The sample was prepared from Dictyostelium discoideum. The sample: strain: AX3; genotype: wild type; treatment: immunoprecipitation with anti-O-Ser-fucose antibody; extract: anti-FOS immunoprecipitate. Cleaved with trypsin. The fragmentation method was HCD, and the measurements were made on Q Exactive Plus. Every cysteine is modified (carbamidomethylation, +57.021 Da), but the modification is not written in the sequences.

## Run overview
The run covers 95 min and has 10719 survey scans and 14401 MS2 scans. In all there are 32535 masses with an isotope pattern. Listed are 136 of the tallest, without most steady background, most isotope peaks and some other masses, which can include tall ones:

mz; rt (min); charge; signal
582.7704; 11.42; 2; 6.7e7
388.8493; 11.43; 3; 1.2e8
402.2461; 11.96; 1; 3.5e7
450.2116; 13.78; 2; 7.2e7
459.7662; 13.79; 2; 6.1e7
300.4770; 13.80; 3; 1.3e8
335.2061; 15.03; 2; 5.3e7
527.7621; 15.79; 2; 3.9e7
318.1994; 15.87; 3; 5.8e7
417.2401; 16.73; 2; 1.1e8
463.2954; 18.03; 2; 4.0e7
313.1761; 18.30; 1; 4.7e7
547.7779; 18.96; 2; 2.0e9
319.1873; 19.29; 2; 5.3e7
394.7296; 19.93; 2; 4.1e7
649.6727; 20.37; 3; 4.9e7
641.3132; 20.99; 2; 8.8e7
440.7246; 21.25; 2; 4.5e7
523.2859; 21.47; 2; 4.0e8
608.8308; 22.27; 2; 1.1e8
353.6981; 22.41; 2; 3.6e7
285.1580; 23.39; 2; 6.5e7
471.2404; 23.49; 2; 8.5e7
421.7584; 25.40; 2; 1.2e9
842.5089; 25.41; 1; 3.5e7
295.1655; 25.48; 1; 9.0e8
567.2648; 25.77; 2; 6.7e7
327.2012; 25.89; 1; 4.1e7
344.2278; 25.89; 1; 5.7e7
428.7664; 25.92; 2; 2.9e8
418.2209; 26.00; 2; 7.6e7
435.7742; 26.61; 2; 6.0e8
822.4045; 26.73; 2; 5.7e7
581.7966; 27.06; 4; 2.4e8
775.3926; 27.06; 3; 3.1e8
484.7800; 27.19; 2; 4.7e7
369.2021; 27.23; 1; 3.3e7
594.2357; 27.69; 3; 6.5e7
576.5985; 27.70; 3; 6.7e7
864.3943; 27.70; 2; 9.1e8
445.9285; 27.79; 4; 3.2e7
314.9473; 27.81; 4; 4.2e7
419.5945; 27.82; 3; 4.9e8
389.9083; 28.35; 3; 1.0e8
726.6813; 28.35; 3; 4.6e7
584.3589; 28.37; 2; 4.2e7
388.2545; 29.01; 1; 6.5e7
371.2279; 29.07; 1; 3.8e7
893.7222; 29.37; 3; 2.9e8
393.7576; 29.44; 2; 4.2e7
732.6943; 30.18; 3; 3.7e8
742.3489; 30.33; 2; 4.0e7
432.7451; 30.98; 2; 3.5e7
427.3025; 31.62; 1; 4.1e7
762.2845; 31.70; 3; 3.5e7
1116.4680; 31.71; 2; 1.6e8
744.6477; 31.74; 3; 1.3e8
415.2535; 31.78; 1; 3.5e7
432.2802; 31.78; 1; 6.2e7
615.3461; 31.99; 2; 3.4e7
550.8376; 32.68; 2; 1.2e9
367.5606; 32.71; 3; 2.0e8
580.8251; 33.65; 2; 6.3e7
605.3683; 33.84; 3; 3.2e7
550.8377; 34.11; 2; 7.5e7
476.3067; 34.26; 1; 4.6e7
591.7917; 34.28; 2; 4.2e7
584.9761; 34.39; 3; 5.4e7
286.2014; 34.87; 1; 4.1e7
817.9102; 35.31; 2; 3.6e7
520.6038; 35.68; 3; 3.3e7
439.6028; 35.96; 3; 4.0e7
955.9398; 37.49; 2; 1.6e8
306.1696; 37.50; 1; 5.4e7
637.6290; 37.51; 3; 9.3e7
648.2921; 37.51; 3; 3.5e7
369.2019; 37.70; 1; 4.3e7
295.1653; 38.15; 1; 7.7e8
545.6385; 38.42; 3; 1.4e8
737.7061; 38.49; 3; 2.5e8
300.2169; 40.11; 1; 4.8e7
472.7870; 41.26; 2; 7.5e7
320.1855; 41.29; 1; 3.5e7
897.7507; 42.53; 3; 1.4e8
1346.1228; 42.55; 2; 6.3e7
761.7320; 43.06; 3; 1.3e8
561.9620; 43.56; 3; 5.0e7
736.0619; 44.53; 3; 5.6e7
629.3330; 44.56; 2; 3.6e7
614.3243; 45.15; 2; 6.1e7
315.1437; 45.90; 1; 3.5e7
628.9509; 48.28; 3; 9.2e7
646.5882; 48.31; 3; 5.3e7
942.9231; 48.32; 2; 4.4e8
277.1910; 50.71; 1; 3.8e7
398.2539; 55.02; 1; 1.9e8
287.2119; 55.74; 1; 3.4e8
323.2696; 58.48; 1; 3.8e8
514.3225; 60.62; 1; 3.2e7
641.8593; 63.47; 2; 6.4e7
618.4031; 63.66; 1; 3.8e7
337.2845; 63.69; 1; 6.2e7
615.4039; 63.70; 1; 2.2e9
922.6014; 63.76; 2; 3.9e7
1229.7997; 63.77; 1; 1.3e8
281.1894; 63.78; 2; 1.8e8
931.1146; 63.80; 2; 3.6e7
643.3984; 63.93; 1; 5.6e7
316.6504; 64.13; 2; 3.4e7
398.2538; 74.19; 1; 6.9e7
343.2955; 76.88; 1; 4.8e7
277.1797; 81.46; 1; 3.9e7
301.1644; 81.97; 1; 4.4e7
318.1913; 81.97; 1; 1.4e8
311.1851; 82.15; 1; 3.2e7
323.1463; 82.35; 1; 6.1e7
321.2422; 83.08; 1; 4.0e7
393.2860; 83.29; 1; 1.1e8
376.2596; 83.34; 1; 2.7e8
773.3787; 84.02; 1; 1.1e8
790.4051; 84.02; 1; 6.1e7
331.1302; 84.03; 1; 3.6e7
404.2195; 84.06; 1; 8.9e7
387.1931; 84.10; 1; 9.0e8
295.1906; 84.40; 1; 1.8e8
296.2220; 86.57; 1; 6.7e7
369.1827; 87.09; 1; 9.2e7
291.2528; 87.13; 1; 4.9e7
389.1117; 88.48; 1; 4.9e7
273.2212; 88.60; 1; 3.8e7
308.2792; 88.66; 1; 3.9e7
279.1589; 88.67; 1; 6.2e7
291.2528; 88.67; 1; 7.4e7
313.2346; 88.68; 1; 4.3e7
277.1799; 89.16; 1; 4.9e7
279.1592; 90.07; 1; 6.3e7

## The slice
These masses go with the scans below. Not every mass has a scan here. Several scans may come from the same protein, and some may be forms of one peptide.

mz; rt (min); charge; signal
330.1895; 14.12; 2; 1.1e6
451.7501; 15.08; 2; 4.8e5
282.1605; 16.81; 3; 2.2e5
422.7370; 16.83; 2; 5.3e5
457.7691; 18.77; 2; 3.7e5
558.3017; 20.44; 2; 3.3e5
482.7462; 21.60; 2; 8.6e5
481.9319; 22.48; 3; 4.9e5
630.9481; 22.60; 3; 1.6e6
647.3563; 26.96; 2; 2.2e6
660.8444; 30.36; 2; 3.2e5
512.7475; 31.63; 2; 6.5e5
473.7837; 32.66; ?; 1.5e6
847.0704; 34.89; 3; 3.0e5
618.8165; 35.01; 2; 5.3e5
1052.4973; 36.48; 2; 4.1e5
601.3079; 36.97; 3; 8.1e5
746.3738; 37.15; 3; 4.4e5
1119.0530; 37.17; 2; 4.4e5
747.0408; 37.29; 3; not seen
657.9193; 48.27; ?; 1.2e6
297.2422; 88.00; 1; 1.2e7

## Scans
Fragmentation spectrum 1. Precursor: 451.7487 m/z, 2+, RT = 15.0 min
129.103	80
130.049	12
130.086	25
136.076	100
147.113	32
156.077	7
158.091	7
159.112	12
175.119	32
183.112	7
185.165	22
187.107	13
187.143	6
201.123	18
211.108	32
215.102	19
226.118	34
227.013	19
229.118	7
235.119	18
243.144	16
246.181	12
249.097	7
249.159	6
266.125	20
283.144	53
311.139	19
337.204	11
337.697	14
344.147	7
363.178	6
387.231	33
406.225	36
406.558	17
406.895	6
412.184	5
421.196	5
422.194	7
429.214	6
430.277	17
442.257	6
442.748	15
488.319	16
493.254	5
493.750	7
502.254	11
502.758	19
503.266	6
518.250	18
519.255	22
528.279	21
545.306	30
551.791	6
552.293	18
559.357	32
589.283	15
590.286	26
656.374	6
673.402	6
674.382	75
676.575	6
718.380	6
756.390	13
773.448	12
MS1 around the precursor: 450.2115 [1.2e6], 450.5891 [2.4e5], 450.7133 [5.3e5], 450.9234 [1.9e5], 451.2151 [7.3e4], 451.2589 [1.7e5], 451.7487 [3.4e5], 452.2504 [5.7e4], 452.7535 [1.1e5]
Assignment: [Acetyl]-SVDANKVK
Assignment confidence: 98%
Source protein: Calcium-dependent cell adhesion molecule 1 (cadA, P54657)
Peaks accounted for:
| m/z | ion |
|---|---|
| 129.103 | y1-H2O |
| 130.049 | b1 |
| 130.086 | y1-NH3 |
| 147.113 | y1 |
| 201.123 | a2 |
| 211.108 | b2-H2O |
| 229.118 | b2 |
| 246.181 | y2 |
| 337.697 | y6 2+ |
| 344.147 | b3 |
| 387.231 | y7 2+ |
| 442.748 | precursor-H2O 2+ |
| 488.319 | y4 |
| 559.357 | y5 |
| 656.374 | y6-H2O |
| 674.382 | y6 |
| 756.390 | b7 |
| 773.448 | y7 |

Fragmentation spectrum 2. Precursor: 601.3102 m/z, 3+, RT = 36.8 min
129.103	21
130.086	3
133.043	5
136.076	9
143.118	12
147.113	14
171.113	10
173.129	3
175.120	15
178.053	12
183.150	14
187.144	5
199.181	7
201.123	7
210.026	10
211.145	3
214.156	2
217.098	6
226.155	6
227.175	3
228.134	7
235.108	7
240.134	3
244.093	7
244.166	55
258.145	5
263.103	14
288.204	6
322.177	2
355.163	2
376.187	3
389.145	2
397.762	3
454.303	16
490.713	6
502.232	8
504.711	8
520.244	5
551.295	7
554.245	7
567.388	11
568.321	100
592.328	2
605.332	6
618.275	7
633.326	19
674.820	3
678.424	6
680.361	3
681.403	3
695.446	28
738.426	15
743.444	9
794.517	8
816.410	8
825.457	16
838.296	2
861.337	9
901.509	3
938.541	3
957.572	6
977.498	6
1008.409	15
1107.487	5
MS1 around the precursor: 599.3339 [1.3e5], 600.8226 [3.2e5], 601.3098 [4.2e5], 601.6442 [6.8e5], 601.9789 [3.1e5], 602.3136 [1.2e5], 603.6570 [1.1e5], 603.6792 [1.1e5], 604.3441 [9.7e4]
Assignment: VACKDGDDFVQLPIPK
Assignment confidence: 99%
Source protein: Calcium-dependent cell adhesion molecule 1 (cadA, P54657)
Peaks accounted for:
| m/z | ion |
|---|---|
| 129.103 | y1-H2O |
| 130.086 | y1-NH3 |
| 133.043 | Imm-C(cam) |
| 143.118 | a2 |
| 147.113 | y1 |
| 171.113 | b2 |
| 226.155 | y2-H2O |
| 244.166 | y2 |
| 397.762 | y7 2+ |
| 454.303 | y4 |
| 504.711 | b9 2+ |
| 554.245 | b10 2+ |
| 567.388 | y5 |
| 618.275 | b11 2+ |
| 674.820 | b12 2+ |
| 678.424 | y6-NH3 |
| 695.446 | y6 |
| 794.517 | y7 |
| 816.410 | y14 2+ |
| 861.337 | b8 |
| 1008.409 | b9 |
| 1107.487 | b10 |

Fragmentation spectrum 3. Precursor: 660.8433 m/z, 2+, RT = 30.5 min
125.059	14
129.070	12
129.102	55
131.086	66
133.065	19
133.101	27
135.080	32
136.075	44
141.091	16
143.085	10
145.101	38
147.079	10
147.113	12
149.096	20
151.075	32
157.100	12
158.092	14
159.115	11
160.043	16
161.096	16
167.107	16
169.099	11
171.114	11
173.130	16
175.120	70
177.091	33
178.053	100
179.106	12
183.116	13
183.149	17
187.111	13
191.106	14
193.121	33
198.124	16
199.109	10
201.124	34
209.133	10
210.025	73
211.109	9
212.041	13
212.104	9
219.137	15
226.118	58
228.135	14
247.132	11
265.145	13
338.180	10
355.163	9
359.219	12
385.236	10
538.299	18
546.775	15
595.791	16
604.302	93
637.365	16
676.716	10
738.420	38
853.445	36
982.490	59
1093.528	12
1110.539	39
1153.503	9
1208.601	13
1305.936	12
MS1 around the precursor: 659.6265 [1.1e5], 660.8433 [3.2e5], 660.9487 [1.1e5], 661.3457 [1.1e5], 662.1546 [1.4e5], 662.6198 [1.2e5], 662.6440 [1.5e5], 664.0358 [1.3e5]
Assignment: IPQEDTVSLYR
Assignment confidence: 99%
Source protein: Probable threonine--tRNA ligase 1, cytoplasmic (thrS1, Q54J66)
Peaks accounted for:
| m/z | ion |
|---|---|
| 136.075 | Imm-Y |
| 158.092 | y1-NH3 |
| 175.120 | y1 |
| 183.149 | a2 |
| 338.180 | y2 |
| 355.163 | int(PQE) |
| 538.299 | y4 |
| 546.775 | y9-H2O 2+ |
| 595.791 | y10-NH3 2+ |
| 604.302 | y10 2+ |
| 637.365 | y5 |
| 738.420 | y6 |
| 853.445 | y7 |
| 982.490 | y8 |
| 1093.528 | y9-NH3 |
| 1110.539 | y9 |

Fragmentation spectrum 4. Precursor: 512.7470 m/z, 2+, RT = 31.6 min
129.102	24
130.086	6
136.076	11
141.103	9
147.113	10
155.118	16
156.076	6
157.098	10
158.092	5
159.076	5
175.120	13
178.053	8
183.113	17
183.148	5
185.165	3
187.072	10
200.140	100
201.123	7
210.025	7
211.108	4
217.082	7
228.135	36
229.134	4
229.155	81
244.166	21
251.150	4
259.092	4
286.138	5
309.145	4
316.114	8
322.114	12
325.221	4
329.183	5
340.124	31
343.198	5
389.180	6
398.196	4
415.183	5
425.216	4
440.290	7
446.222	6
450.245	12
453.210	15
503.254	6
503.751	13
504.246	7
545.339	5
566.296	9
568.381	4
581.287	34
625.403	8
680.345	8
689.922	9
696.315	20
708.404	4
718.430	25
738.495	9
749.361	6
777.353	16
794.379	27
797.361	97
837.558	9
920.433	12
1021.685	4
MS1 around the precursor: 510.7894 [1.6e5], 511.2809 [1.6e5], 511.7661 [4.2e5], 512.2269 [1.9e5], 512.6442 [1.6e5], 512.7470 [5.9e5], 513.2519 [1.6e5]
Assignment: NITDMGFAR
Assignment confidence: 99%
Source protein: UV excision repair protein RAD23 homolog (rcbA, Q54LV1)
Peaks accounted for:
| m/z | ion |
|---|---|
| 158.092 | y1-NH3 |
| 175.120 | y1 |
| 200.140 | a2 |
| 211.108 | b2-NH3 |
| 228.135 | b2 |
| 329.183 | b3 |
| 450.245 | y4 |
| 581.287 | y5 |
| 696.315 | y6 |
| 797.361 | y7 |

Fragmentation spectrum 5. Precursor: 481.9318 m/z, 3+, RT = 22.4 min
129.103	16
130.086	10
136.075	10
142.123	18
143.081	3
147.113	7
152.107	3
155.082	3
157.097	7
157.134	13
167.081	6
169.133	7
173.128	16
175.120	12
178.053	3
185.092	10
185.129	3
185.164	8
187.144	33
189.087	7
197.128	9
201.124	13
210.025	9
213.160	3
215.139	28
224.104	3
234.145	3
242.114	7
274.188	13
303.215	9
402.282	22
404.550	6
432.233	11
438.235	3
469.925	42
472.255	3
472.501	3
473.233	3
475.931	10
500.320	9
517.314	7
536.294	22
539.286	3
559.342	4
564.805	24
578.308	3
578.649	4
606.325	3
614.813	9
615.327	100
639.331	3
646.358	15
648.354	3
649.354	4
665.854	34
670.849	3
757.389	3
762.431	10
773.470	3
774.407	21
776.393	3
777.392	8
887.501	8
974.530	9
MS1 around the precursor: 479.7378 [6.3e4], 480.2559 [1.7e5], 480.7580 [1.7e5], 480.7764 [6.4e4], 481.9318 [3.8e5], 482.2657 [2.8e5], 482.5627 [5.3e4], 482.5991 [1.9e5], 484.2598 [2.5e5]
Assignment: ITTGPSLQEDVRK
Assignment confidence: 99%
Source protein: RNA-binding region RNP-1 domain-containing protein (DDB_G0285361, Q54NB4)
Peaks accounted for:
| m/z | ion |
|---|---|
| 129.103 | y1-H2O |
| 130.086 | y1-NH3 |
| 147.113 | y1 |
| 155.082 | int(GP) |
| 157.097 | int(PS-CO) |
| 167.081 | int(PS-H2O) |
| 173.128 | int(SL-CO) |
| 185.092 | int(PS) |
| 187.144 | a2 |
| 197.128 | b2-H2O |
| 201.124 | int(SL) |
| 215.139 | b2 |
| 224.104 | int(GPS-H2O) |
| 242.114 | int(GPS) |
| 303.215 | y2 |
| 402.282 | y3 |
| 475.931 | precursor-H2O 3+ |
| 517.314 | y4 |
| 536.294 | y9 2+ |
| 539.286 | b6-H2O |
| 564.805 | y10 2+ |
| 606.325 | y11-H2O 2+ |
| 615.327 | y11 2+ |
| 646.358 | y5 |
| 665.854 | y12 2+ |
| 757.389 | y6-NH3 |
| 774.407 | y6 |
| 887.501 | y7 |
| 974.530 | y8 |

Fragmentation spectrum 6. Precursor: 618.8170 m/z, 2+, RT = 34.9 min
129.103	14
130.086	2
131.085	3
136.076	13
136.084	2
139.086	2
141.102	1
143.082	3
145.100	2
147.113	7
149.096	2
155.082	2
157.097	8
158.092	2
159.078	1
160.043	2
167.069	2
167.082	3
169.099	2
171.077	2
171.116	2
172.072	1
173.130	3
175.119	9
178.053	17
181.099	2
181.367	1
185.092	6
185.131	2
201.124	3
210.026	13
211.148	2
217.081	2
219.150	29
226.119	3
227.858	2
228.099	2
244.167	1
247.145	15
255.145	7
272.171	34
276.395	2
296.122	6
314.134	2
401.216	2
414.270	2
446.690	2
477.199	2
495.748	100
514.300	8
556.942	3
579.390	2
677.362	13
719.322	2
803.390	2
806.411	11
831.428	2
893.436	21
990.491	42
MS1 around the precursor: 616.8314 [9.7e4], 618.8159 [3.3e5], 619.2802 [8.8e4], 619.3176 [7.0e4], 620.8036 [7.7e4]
Assignment: FVPSEYLEPR
Assignment confidence: 99%
Source protein: Translocon-associated protein subunit alpha (ssr1, Q54R45)
Peaks accounted for:
| m/z | ion |
|---|---|
| 136.076 | Imm-Y |
| 157.097 | int(PS-CO) |
| 158.092 | y1-NH3 |
| 167.082 | int(PS-H2O) |
| 175.119 | y1 |
| 185.092 | int(PS) |
| 217.081 | int(SE) |
| 219.150 | a2 |
| 247.145 | b2 |
| 255.145 | y2-NH3 |
| 272.171 | y2 |
| 296.122 | int(PSE-H2O) |
| 314.134 | int(PSE) |
| 401.216 | y3 |
| 477.199 | int(PSEY) |
| 495.748 | y8 2+ |
| 514.300 | y4 |
| 677.362 | y5 |
| 719.322 | int(PSEYLE) |
| 806.411 | y6 |
| 893.436 | y7 |
| 990.491 | y8 |

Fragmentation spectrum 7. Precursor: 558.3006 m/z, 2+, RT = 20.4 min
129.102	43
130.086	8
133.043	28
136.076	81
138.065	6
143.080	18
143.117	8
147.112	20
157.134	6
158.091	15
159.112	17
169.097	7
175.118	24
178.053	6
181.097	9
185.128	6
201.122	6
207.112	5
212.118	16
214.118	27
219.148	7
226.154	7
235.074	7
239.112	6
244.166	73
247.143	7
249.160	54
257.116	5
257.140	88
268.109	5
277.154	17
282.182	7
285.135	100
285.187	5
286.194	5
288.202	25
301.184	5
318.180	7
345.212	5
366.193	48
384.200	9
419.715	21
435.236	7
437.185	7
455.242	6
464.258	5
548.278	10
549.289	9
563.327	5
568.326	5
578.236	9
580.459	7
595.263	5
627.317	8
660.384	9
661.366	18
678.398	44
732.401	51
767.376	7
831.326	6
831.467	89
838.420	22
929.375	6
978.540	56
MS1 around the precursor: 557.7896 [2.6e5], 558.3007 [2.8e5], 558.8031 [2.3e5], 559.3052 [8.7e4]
Assignment: HFVAISTQGR
Assignment confidence: 99%
Source protein: Discoidin-2 (dscE, P42530)
Peaks accounted for:
| m/z | ion |
|---|---|
| 157.134 | int(AI-CO) |
| 158.091 | y1-NH3 |
| 175.118 | y1 |
| 185.128 | int(AI) |
| 201.122 | int(IS) |
| 219.148 | int(FV-CO) |
| 247.143 | int(FV) |
| 257.140 | a2 |
| 285.135 | b2 |
| 318.180 | int(FVA) |
| 366.193 | b3-H2O |
| 384.200 | b3 |
| 455.242 | b4 |
| 548.278 | y5 |
| 549.289 | precursor-H2O 2+ |
| 568.326 | b5 |
| 661.366 | y6 |
| 732.401 | y7 |
| 831.467 | y8 |
| 978.540 | y9 |

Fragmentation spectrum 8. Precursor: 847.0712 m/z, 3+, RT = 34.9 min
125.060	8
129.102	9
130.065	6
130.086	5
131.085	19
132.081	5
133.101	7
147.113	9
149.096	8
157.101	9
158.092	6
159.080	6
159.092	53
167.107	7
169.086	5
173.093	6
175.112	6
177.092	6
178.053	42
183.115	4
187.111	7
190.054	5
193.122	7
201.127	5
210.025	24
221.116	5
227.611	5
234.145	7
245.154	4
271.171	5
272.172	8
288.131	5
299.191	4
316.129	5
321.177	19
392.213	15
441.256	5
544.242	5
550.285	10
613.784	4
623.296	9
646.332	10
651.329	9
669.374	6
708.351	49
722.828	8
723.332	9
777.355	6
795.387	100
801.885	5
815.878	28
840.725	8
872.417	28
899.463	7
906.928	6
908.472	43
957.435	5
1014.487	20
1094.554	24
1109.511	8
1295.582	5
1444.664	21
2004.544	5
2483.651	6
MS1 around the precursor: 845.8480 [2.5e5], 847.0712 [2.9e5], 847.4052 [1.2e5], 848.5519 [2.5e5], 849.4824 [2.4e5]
Assignment: NAVRVETEDETAEWLSGTSAASSK at M+1
Assignment confidence: 99%
Source protein: Translocon-associated protein subunit alpha (ssr1, Q54R45)
Peaks accounted for:
| m/z | ion |
|---|---|
| 129.102 | y1-H2O |
| 130.086 | y1-NH3 |
| 147.113 | y1 |
| 158.092 | a2 |
| 159.092 | Imm-W |
| 173.093 | int(TA) |
| 234.145 | y2 |
| 316.129 | int(EW) |
| 321.177 | y3 |
| 392.213 | y4 |
| 441.256 | b4 |
| 550.285 | y6 |
| 613.784 | b11-H2O 2+ |
| 651.329 | y7 |
| 669.374 | b6 |
| 708.351 | y8 |
| 722.828 | b13 2+ |
| 723.332 | b13 2+ 13C |
| 795.387 | y9 |
| 815.878 | b14 2+ |
| 840.725 | precursor-H2O 3+ |
| 872.417 | b15 2+ |
| 899.463 | b8 |
| 906.928 | b16-H2O 2+ |
| 908.472 | y10 |
| 1014.487 | b9 |
| 1094.554 | y11 |
| 1109.511 | b21 2+ |
| 1444.664 | b13 |

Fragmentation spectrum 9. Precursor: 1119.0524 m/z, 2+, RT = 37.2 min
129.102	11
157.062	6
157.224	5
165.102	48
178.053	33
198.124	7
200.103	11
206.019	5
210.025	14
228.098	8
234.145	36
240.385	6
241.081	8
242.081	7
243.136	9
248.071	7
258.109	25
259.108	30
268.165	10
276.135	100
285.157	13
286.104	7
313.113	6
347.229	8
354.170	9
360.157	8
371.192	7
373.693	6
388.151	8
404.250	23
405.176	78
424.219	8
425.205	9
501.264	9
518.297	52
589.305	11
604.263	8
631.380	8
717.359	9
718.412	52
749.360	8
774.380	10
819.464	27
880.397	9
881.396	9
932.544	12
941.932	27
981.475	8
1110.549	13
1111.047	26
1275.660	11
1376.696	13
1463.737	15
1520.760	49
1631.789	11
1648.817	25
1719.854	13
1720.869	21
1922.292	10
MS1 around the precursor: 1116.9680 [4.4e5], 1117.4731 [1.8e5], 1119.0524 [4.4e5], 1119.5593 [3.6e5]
Assignment: FQELAQGSTNNDLTSINGLSK
Assignment confidence: 99%
Source protein: Calcium-dependent cell adhesion molecule 1 (cadA, P54657)
Peaks accounted for:
| m/z | ion |
|---|---|
| 129.102 | y1-H2O |
| 200.103 | int(AQ) |
| 234.145 | y2 |
| 243.136 | int(EL) |
| 258.109 | int(QE) |
| 259.108 | b2-NH3 |
| 276.135 | b2 |
| 285.157 | int(ING) |
| 347.229 | y3 |
| 371.192 | int(QEL) |
| 388.151 | b3-NH3 |
| 404.250 | y4 |
| 405.176 | b3 |
| 501.264 | y5-NH3 |
| 518.297 | y5 |
| 589.305 | b5 |
| 631.380 | y6 |
| 717.359 | b6 |
| 718.412 | y7 |
| 774.380 | b7 |
| 819.464 | y8 |
| 932.544 | y9 |
| 1110.549 | precursor-NH3 2+ |
| 1111.047 | precursor-NH3 2+ 13C |
| 1275.660 | y12 |
| 1376.696 | y13 |
| 1463.737 | y14 |
| 1520.760 | y15 |
| 1631.789 | y16-NH3 |
| 1648.817 | y16 |
| 1719.854 | y17 |
| 1720.869 | y17 13C |

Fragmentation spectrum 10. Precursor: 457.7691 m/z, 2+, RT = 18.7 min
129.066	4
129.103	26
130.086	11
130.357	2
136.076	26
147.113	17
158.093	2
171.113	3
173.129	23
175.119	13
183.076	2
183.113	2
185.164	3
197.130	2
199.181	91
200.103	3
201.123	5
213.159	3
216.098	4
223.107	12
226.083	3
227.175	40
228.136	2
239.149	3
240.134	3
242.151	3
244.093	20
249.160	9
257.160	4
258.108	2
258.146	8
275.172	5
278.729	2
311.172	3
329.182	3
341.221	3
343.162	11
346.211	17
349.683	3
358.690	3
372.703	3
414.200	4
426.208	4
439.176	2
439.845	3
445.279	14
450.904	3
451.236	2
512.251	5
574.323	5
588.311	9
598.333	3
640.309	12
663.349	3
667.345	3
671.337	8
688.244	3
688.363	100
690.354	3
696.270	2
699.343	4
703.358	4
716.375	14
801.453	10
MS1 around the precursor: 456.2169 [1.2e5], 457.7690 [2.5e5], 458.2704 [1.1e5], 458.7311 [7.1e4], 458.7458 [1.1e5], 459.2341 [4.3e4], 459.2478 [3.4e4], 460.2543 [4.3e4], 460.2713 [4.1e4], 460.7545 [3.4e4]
Assignment: LINEVAQK
Assignment confidence: 99%
Source protein: Probable threonine--tRNA ligase 1, cytoplasmic (thrS1, Q54J66)
Peaks accounted for:
| m/z | ion |
|---|---|
| 129.103 | y1-H2O |
| 130.086 | y1-NH3 |
| 147.113 | y1 |
| 171.113 | int(VA) |
| 199.181 | a2 |
| 200.103 | int(AQ) |
| 216.098 | int(NE-CO) |
| 226.083 | int(NE-H2O) |
| 227.175 | b2 |
| 228.136 | int(IN) |
| 244.093 | int(NE) |
| 257.160 | y2-H2O |
| 258.146 | y2-NH3 |
| 275.172 | y2 |
| 329.182 | y3-NH3 |
| 341.221 | b3 |
| 343.162 | int(NEV) |
| 346.211 | y3 |
| 414.200 | int(NEVA) |
| 445.279 | y4 |
| 574.323 | y5 |
| 671.337 | y6-NH3 |
| 688.363 | y6 |
| 801.453 | y7 |

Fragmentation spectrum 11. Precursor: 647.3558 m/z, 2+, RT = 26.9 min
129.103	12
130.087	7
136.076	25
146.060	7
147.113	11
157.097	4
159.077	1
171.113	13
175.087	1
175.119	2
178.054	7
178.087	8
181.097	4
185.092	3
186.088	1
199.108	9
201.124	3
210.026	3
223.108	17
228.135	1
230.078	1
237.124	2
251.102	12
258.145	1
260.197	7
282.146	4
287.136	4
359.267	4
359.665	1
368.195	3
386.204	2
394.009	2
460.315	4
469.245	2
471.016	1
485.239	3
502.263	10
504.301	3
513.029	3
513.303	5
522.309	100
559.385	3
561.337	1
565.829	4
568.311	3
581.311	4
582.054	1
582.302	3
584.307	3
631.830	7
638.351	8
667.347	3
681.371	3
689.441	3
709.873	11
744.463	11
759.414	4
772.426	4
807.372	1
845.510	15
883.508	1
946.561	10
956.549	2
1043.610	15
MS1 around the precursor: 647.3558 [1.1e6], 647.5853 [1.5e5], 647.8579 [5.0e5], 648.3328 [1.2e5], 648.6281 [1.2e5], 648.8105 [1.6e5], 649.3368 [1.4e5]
Assignment: YSPTTGQVTVIK
Assignment confidence: 99%
Source protein: Calcium-dependent cell adhesion molecule 1 (cadA, P54657)
Peaks accounted for:
| m/z | ion |
|---|---|
| 129.103 | y1-H2O |
| 130.087 | y1-NH3 |
| 136.076 | Imm-Y |
| 147.113 | y1 |
| 157.097 | int(SP-CO) |
| 159.077 | int(TG) |
| 171.113 | int(PT-CO) |
| 181.097 | int(PT-H2O) |
| 185.092 | int(SP) |
| 186.088 | int(GQ) |
| 199.108 | int(PT) |
| 201.124 | int(VT) |
| 223.108 | a2 |
| 228.135 | int(QV) |
| 251.102 | b2 |
| 260.197 | y2 |
| 287.136 | int(TGQ) |
| 359.267 | y3 |
| 386.204 | int(TGQV) |
| 460.315 | y4 |
| 485.239 | int(PTTGQ) |
| 513.303 | y10-H2O 2+ |
| 522.309 | y10 2+ |
| 559.385 | y5 |
| 565.829 | y11 2+ |
| 584.307 | int(PTTGQV) |
| 638.351 | precursor-H2O 2+ |
| 744.463 | y7 |
| 845.510 | y8 |
| 946.561 | y9 |
| 1043.610 | y10 |

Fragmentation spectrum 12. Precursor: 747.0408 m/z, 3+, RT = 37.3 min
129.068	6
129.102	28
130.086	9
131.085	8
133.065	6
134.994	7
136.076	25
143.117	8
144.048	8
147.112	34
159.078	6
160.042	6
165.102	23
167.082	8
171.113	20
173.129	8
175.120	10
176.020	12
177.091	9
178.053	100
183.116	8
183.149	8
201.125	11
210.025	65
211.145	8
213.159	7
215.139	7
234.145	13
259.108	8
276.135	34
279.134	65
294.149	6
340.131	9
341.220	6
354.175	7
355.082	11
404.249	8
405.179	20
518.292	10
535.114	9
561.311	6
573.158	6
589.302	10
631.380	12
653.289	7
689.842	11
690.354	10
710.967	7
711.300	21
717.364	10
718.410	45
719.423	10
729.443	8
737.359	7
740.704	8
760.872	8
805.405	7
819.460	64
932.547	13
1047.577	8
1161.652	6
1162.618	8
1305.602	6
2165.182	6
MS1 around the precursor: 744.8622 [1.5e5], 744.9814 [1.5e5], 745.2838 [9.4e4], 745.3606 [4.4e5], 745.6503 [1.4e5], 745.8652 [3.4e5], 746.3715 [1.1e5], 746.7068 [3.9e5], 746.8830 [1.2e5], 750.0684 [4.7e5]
Assignment: FQELAQGSTNNDLTSINGLSK at M+2
Assignment confidence: 99%
Source protein: Calcium-dependent cell adhesion molecule 1 (cadA, P54657)
Peaks accounted for:
| m/z | ion |
|---|---|
| 129.102 | y1-H2O |
| 130.086 | y1-NH3 |
| 147.112 | y1 |
| 234.145 | y2 |
| 259.108 | b2-NH3 |
| 276.135 | b2 |
| 404.249 | y4 |
| 405.179 | b3 |
| 518.292 | y5 |
| 589.302 | b5 |
| 631.380 | y6 |
| 717.364 | b6 |
| 718.410 | y7 |
| 740.704 | precursor-NH3 3+ |
| 760.872 | y15 2+ |
| 819.460 | y8 |
| 932.547 | y9 |
| 1047.577 | y10 |

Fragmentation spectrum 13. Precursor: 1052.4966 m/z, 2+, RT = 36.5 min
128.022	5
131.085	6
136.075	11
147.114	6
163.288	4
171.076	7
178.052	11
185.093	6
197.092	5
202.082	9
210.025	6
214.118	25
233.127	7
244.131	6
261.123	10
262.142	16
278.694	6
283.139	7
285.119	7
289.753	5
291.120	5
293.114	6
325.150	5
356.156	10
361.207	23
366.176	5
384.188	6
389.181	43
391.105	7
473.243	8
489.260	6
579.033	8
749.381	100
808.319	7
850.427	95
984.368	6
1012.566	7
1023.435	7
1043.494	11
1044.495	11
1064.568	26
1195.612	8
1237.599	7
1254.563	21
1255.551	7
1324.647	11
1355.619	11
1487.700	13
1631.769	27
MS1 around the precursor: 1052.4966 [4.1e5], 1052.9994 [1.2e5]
Assignment: VNSTAGSYEMTITPYQVDK
Assignment confidence: 99%
Source protein: Calcium-dependent cell adhesion molecule 1 (cadA, P54657)
Peaks accounted for:
| m/z | ion |
|---|---|
| 136.075 | Imm-Y |
| 147.114 | y1 |
| 197.092 | b2-NH3 |
| 202.082 | int(NS) |
| 214.118 | b2 |
| 233.127 | int(PY-CO) |
| 244.131 | y2-H2O |
| 261.123 | int(PY) |
| 262.142 | y2 |
| 283.139 | b3-H2O |
| 293.114 | int(YE) |
| 361.207 | y3 |
| 384.188 | b4-H2O |
| 389.181 | int(PYQ) |
| 473.243 | b5 |
| 489.260 | y4 |
| 749.381 | y6 |
| 850.427 | y7 |
| 1043.494 | precursor-H2O 2+ |
| 1064.568 | y9 |
| 1195.612 | y10 |
| 1254.563 | b12 |
| 1324.647 | y11 |
| 1355.619 | b13 |
| 1487.700 | y12 |
| 1631.769 | y14 |

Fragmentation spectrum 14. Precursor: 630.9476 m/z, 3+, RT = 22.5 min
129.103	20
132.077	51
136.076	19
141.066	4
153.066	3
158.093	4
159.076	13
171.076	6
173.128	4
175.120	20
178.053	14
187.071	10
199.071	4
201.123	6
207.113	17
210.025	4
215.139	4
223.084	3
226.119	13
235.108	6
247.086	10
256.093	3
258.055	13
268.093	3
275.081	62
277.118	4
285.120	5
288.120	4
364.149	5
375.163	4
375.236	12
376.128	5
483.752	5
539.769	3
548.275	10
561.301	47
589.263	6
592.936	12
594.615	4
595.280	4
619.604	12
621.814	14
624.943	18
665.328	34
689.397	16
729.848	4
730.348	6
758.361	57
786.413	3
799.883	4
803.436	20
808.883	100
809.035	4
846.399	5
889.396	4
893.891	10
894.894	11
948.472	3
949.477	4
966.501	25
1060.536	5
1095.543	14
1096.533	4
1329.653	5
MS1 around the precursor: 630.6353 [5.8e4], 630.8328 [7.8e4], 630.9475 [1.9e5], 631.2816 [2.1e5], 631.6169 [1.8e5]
Assignment: NCTGESFEYNKGETVR
Assignment confidence: 99%
Source protein: Calcium-dependent cell adhesion molecule 1 (cadA, P54657)
Peaks accounted for:
| m/z | ion |
|---|---|
| 136.076 | Imm-Y |
| 141.066 | int(TG-H2O) |
| 158.093 | y1-NH3 |
| 159.076 | int(TG) |
| 173.128 | int(TV-CO) |
| 175.120 | y1 |
| 187.071 | int(GE) |
| 201.123 | int(TV) |
| 207.113 | int(SF-CO) |
| 235.108 | int(SF) |
| 247.086 | a2 |
| 258.055 | b2-NH3 |
| 275.081 | b2 |
| 277.118 | int(FE) |
| 288.120 | int(TGE) |
| 364.149 | int(ESF) |
| 375.236 | y3 |
| 376.128 | b3 |
| 483.752 | y8 2+ |
| 539.769 | y9-NH3 2+ |
| 548.275 | y9 2+ |
| 561.301 | y5 |
| 592.936 | y15 3+ |
| 621.814 | y10 2+ |
| 624.943 | precursor-H2O 3+ |
| 665.328 | y11 2+ |
| 689.397 | y6 |
| 729.848 | y12 2+ |
| 730.348 | y12 2+ 13C |
| 758.361 | y13 2+ |
| 786.413 | y7-NH3 |
| 799.883 | y14-H2O 2+ |
| 803.436 | y7 |
| 808.883 | y14 2+ |
| 949.477 | y8-NH3 |
| 966.501 | y8 |
| 1095.543 | y9 |
| 1329.653 | y11 |

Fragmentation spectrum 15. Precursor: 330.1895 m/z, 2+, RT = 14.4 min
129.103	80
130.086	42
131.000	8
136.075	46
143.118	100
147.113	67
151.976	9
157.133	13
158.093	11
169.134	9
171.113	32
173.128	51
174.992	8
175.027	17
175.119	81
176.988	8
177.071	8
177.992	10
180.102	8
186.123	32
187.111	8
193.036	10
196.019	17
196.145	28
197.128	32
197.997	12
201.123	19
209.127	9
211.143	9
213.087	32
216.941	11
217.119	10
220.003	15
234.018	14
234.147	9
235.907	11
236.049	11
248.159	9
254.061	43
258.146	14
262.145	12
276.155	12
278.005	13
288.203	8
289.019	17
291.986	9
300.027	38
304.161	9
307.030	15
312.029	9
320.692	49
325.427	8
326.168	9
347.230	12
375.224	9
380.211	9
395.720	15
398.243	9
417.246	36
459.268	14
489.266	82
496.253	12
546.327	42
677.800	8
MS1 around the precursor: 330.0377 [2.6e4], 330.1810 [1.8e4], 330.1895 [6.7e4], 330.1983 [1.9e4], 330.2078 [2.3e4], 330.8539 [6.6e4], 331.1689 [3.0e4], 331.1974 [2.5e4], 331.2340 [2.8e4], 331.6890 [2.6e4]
Assignment: no confident match

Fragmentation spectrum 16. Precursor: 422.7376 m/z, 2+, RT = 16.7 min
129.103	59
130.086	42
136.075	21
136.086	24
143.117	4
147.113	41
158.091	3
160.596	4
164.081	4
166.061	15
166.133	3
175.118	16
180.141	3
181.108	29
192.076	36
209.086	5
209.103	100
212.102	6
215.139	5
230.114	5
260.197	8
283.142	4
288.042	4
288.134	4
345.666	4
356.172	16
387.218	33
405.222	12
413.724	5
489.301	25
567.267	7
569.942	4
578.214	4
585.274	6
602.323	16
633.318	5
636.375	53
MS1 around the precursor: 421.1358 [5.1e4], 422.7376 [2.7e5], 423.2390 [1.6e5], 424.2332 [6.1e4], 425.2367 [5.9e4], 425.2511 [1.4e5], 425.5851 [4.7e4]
Assignment: AHFGTALK
Assignment confidence: 98%
Source protein: Small ribosomal subunit protein uS12 (rps23, Q55A19)
Peaks accounted for:
| m/z | ion |
|---|---|
| 129.103 | y1-H2O |
| 130.086 | y1-NH3 |
| 147.113 | y1 |
| 181.108 | a2 |
| 209.103 | b2 |
| 212.102 | int(GTA-H2O) |
| 230.114 | int(GTA) |
| 260.197 | y2 |
| 356.172 | b3 |
| 387.218 | y7 2+ |
| 489.301 | y5 |
| 567.267 | b6-H2O |
| 585.274 | b6 |
| 636.375 | y6 |

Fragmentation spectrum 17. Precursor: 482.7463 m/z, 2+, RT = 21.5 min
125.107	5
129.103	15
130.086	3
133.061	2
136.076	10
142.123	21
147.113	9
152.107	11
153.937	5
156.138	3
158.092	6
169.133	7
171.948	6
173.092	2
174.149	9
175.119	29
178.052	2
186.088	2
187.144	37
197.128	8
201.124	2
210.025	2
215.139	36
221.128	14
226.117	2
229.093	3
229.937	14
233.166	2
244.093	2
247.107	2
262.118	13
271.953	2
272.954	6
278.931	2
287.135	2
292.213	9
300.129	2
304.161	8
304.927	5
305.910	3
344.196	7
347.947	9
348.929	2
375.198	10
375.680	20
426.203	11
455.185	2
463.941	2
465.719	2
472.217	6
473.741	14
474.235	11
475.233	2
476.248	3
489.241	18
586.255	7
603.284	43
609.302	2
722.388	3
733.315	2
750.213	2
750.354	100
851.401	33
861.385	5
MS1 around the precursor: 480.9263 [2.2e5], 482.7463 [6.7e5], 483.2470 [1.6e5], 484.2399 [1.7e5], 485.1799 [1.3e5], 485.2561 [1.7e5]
Assignment: LTFNNAER
Assignment confidence: 99%
Source protein: UV excision repair protein RAD23 homolog (rcbA, Q54LV1)
Peaks accounted for:
| m/z | ion |
|---|---|
| 158.092 | y1-NH3 |
| 175.119 | y1 |
| 186.088 | int(NA) |
| 187.144 | a2 |
| 197.128 | b2-H2O |
| 215.139 | b2 |
| 229.093 | int(NN) |
| 262.118 | int(FN) |
| 287.135 | y2-NH3 |
| 300.129 | int(NNA) |
| 304.161 | y2 |
| 344.196 | b3-H2O |
| 375.198 | y3 |
| 375.680 | y6 2+ |
| 426.203 | y7 2+ |
| 472.217 | y4-NH3 |
| 473.741 | precursor-H2O 2+ |
| 474.235 | precursor-NH3 2+ |
| 476.248 | b4 |
| 489.241 | y4 |
| 586.255 | y5-NH3 |
| 603.284 | y5 |
| 750.354 | y6 |
| 851.401 | y7 |

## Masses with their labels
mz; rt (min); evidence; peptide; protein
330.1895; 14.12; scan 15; unlabelled; -
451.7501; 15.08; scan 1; [Acetyl]-SVDANKVK; cadA
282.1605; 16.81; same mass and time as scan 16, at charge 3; AHFGTALK; rps23
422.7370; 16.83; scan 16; AHFGTALK; rps23
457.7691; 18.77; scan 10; LINEVAQK; thrS1
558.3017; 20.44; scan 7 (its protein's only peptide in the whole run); HFVAISTQGR; dscE (rests on one peptide)
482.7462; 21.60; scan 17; LTFNNAER; rcbA
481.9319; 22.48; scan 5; ITTGPSLQEDVRK; RNA-binding region RNP-1 domain-containing protein (Q54NB4)
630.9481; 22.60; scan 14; NCTGESFEYNKGETVR; cadA
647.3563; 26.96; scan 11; YSPTTGQVTVIK; cadA
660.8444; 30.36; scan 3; IPQEDTVSLYR; thrS1
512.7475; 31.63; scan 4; NITDMGFAR; rcbA
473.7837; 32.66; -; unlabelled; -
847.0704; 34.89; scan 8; NAVRVETEDETAEWLSGTSAASSK at M+1; ssr1
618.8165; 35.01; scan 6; FVPSEYLEPR; ssr1
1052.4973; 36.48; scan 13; VNSTAGSYEMTITPYQVDK; cadA
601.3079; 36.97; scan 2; VACKDGDDFVQLPIPK; cadA
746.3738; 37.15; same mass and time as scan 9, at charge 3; FQELAQGSTNNDLTSINGLSK; cadA
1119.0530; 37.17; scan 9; FQELAQGSTNNDLTSINGLSK; cadA
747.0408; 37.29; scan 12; FQELAQGSTNNDLTSINGLSK at M+2; cadA
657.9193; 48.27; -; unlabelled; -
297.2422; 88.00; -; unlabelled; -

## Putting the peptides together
- Scans 1, 2, 9, 11, 12, 13 and 14: 6 peptides of Calcium-dependent cell adhesion molecule 1 (cadA, P54657). These scans cover residues 2-9, 15-30, 68-88, 108-142 and 175-186 of its 213 residues.
- Scans 3 and 10: 2 peptides of Probable threonine--tRNA ligase 1, cytoplasmic (thrS1, Q54J66). These scans cover residues 195-202 and 237-247 of its 710 residues.
- Scans 4 and 17: 2 peptides of UV excision repair protein RAD23 homolog (rcbA, Q54LV1). These scans cover residues 169-177 and 186-193 of its 342 residues.
- Scans 6 and 8: 2 peptides of Translocon-associated protein subunit alpha (ssr1, Q54R45). These scans cover residues 116-125 and 201-224 of its 236 residues.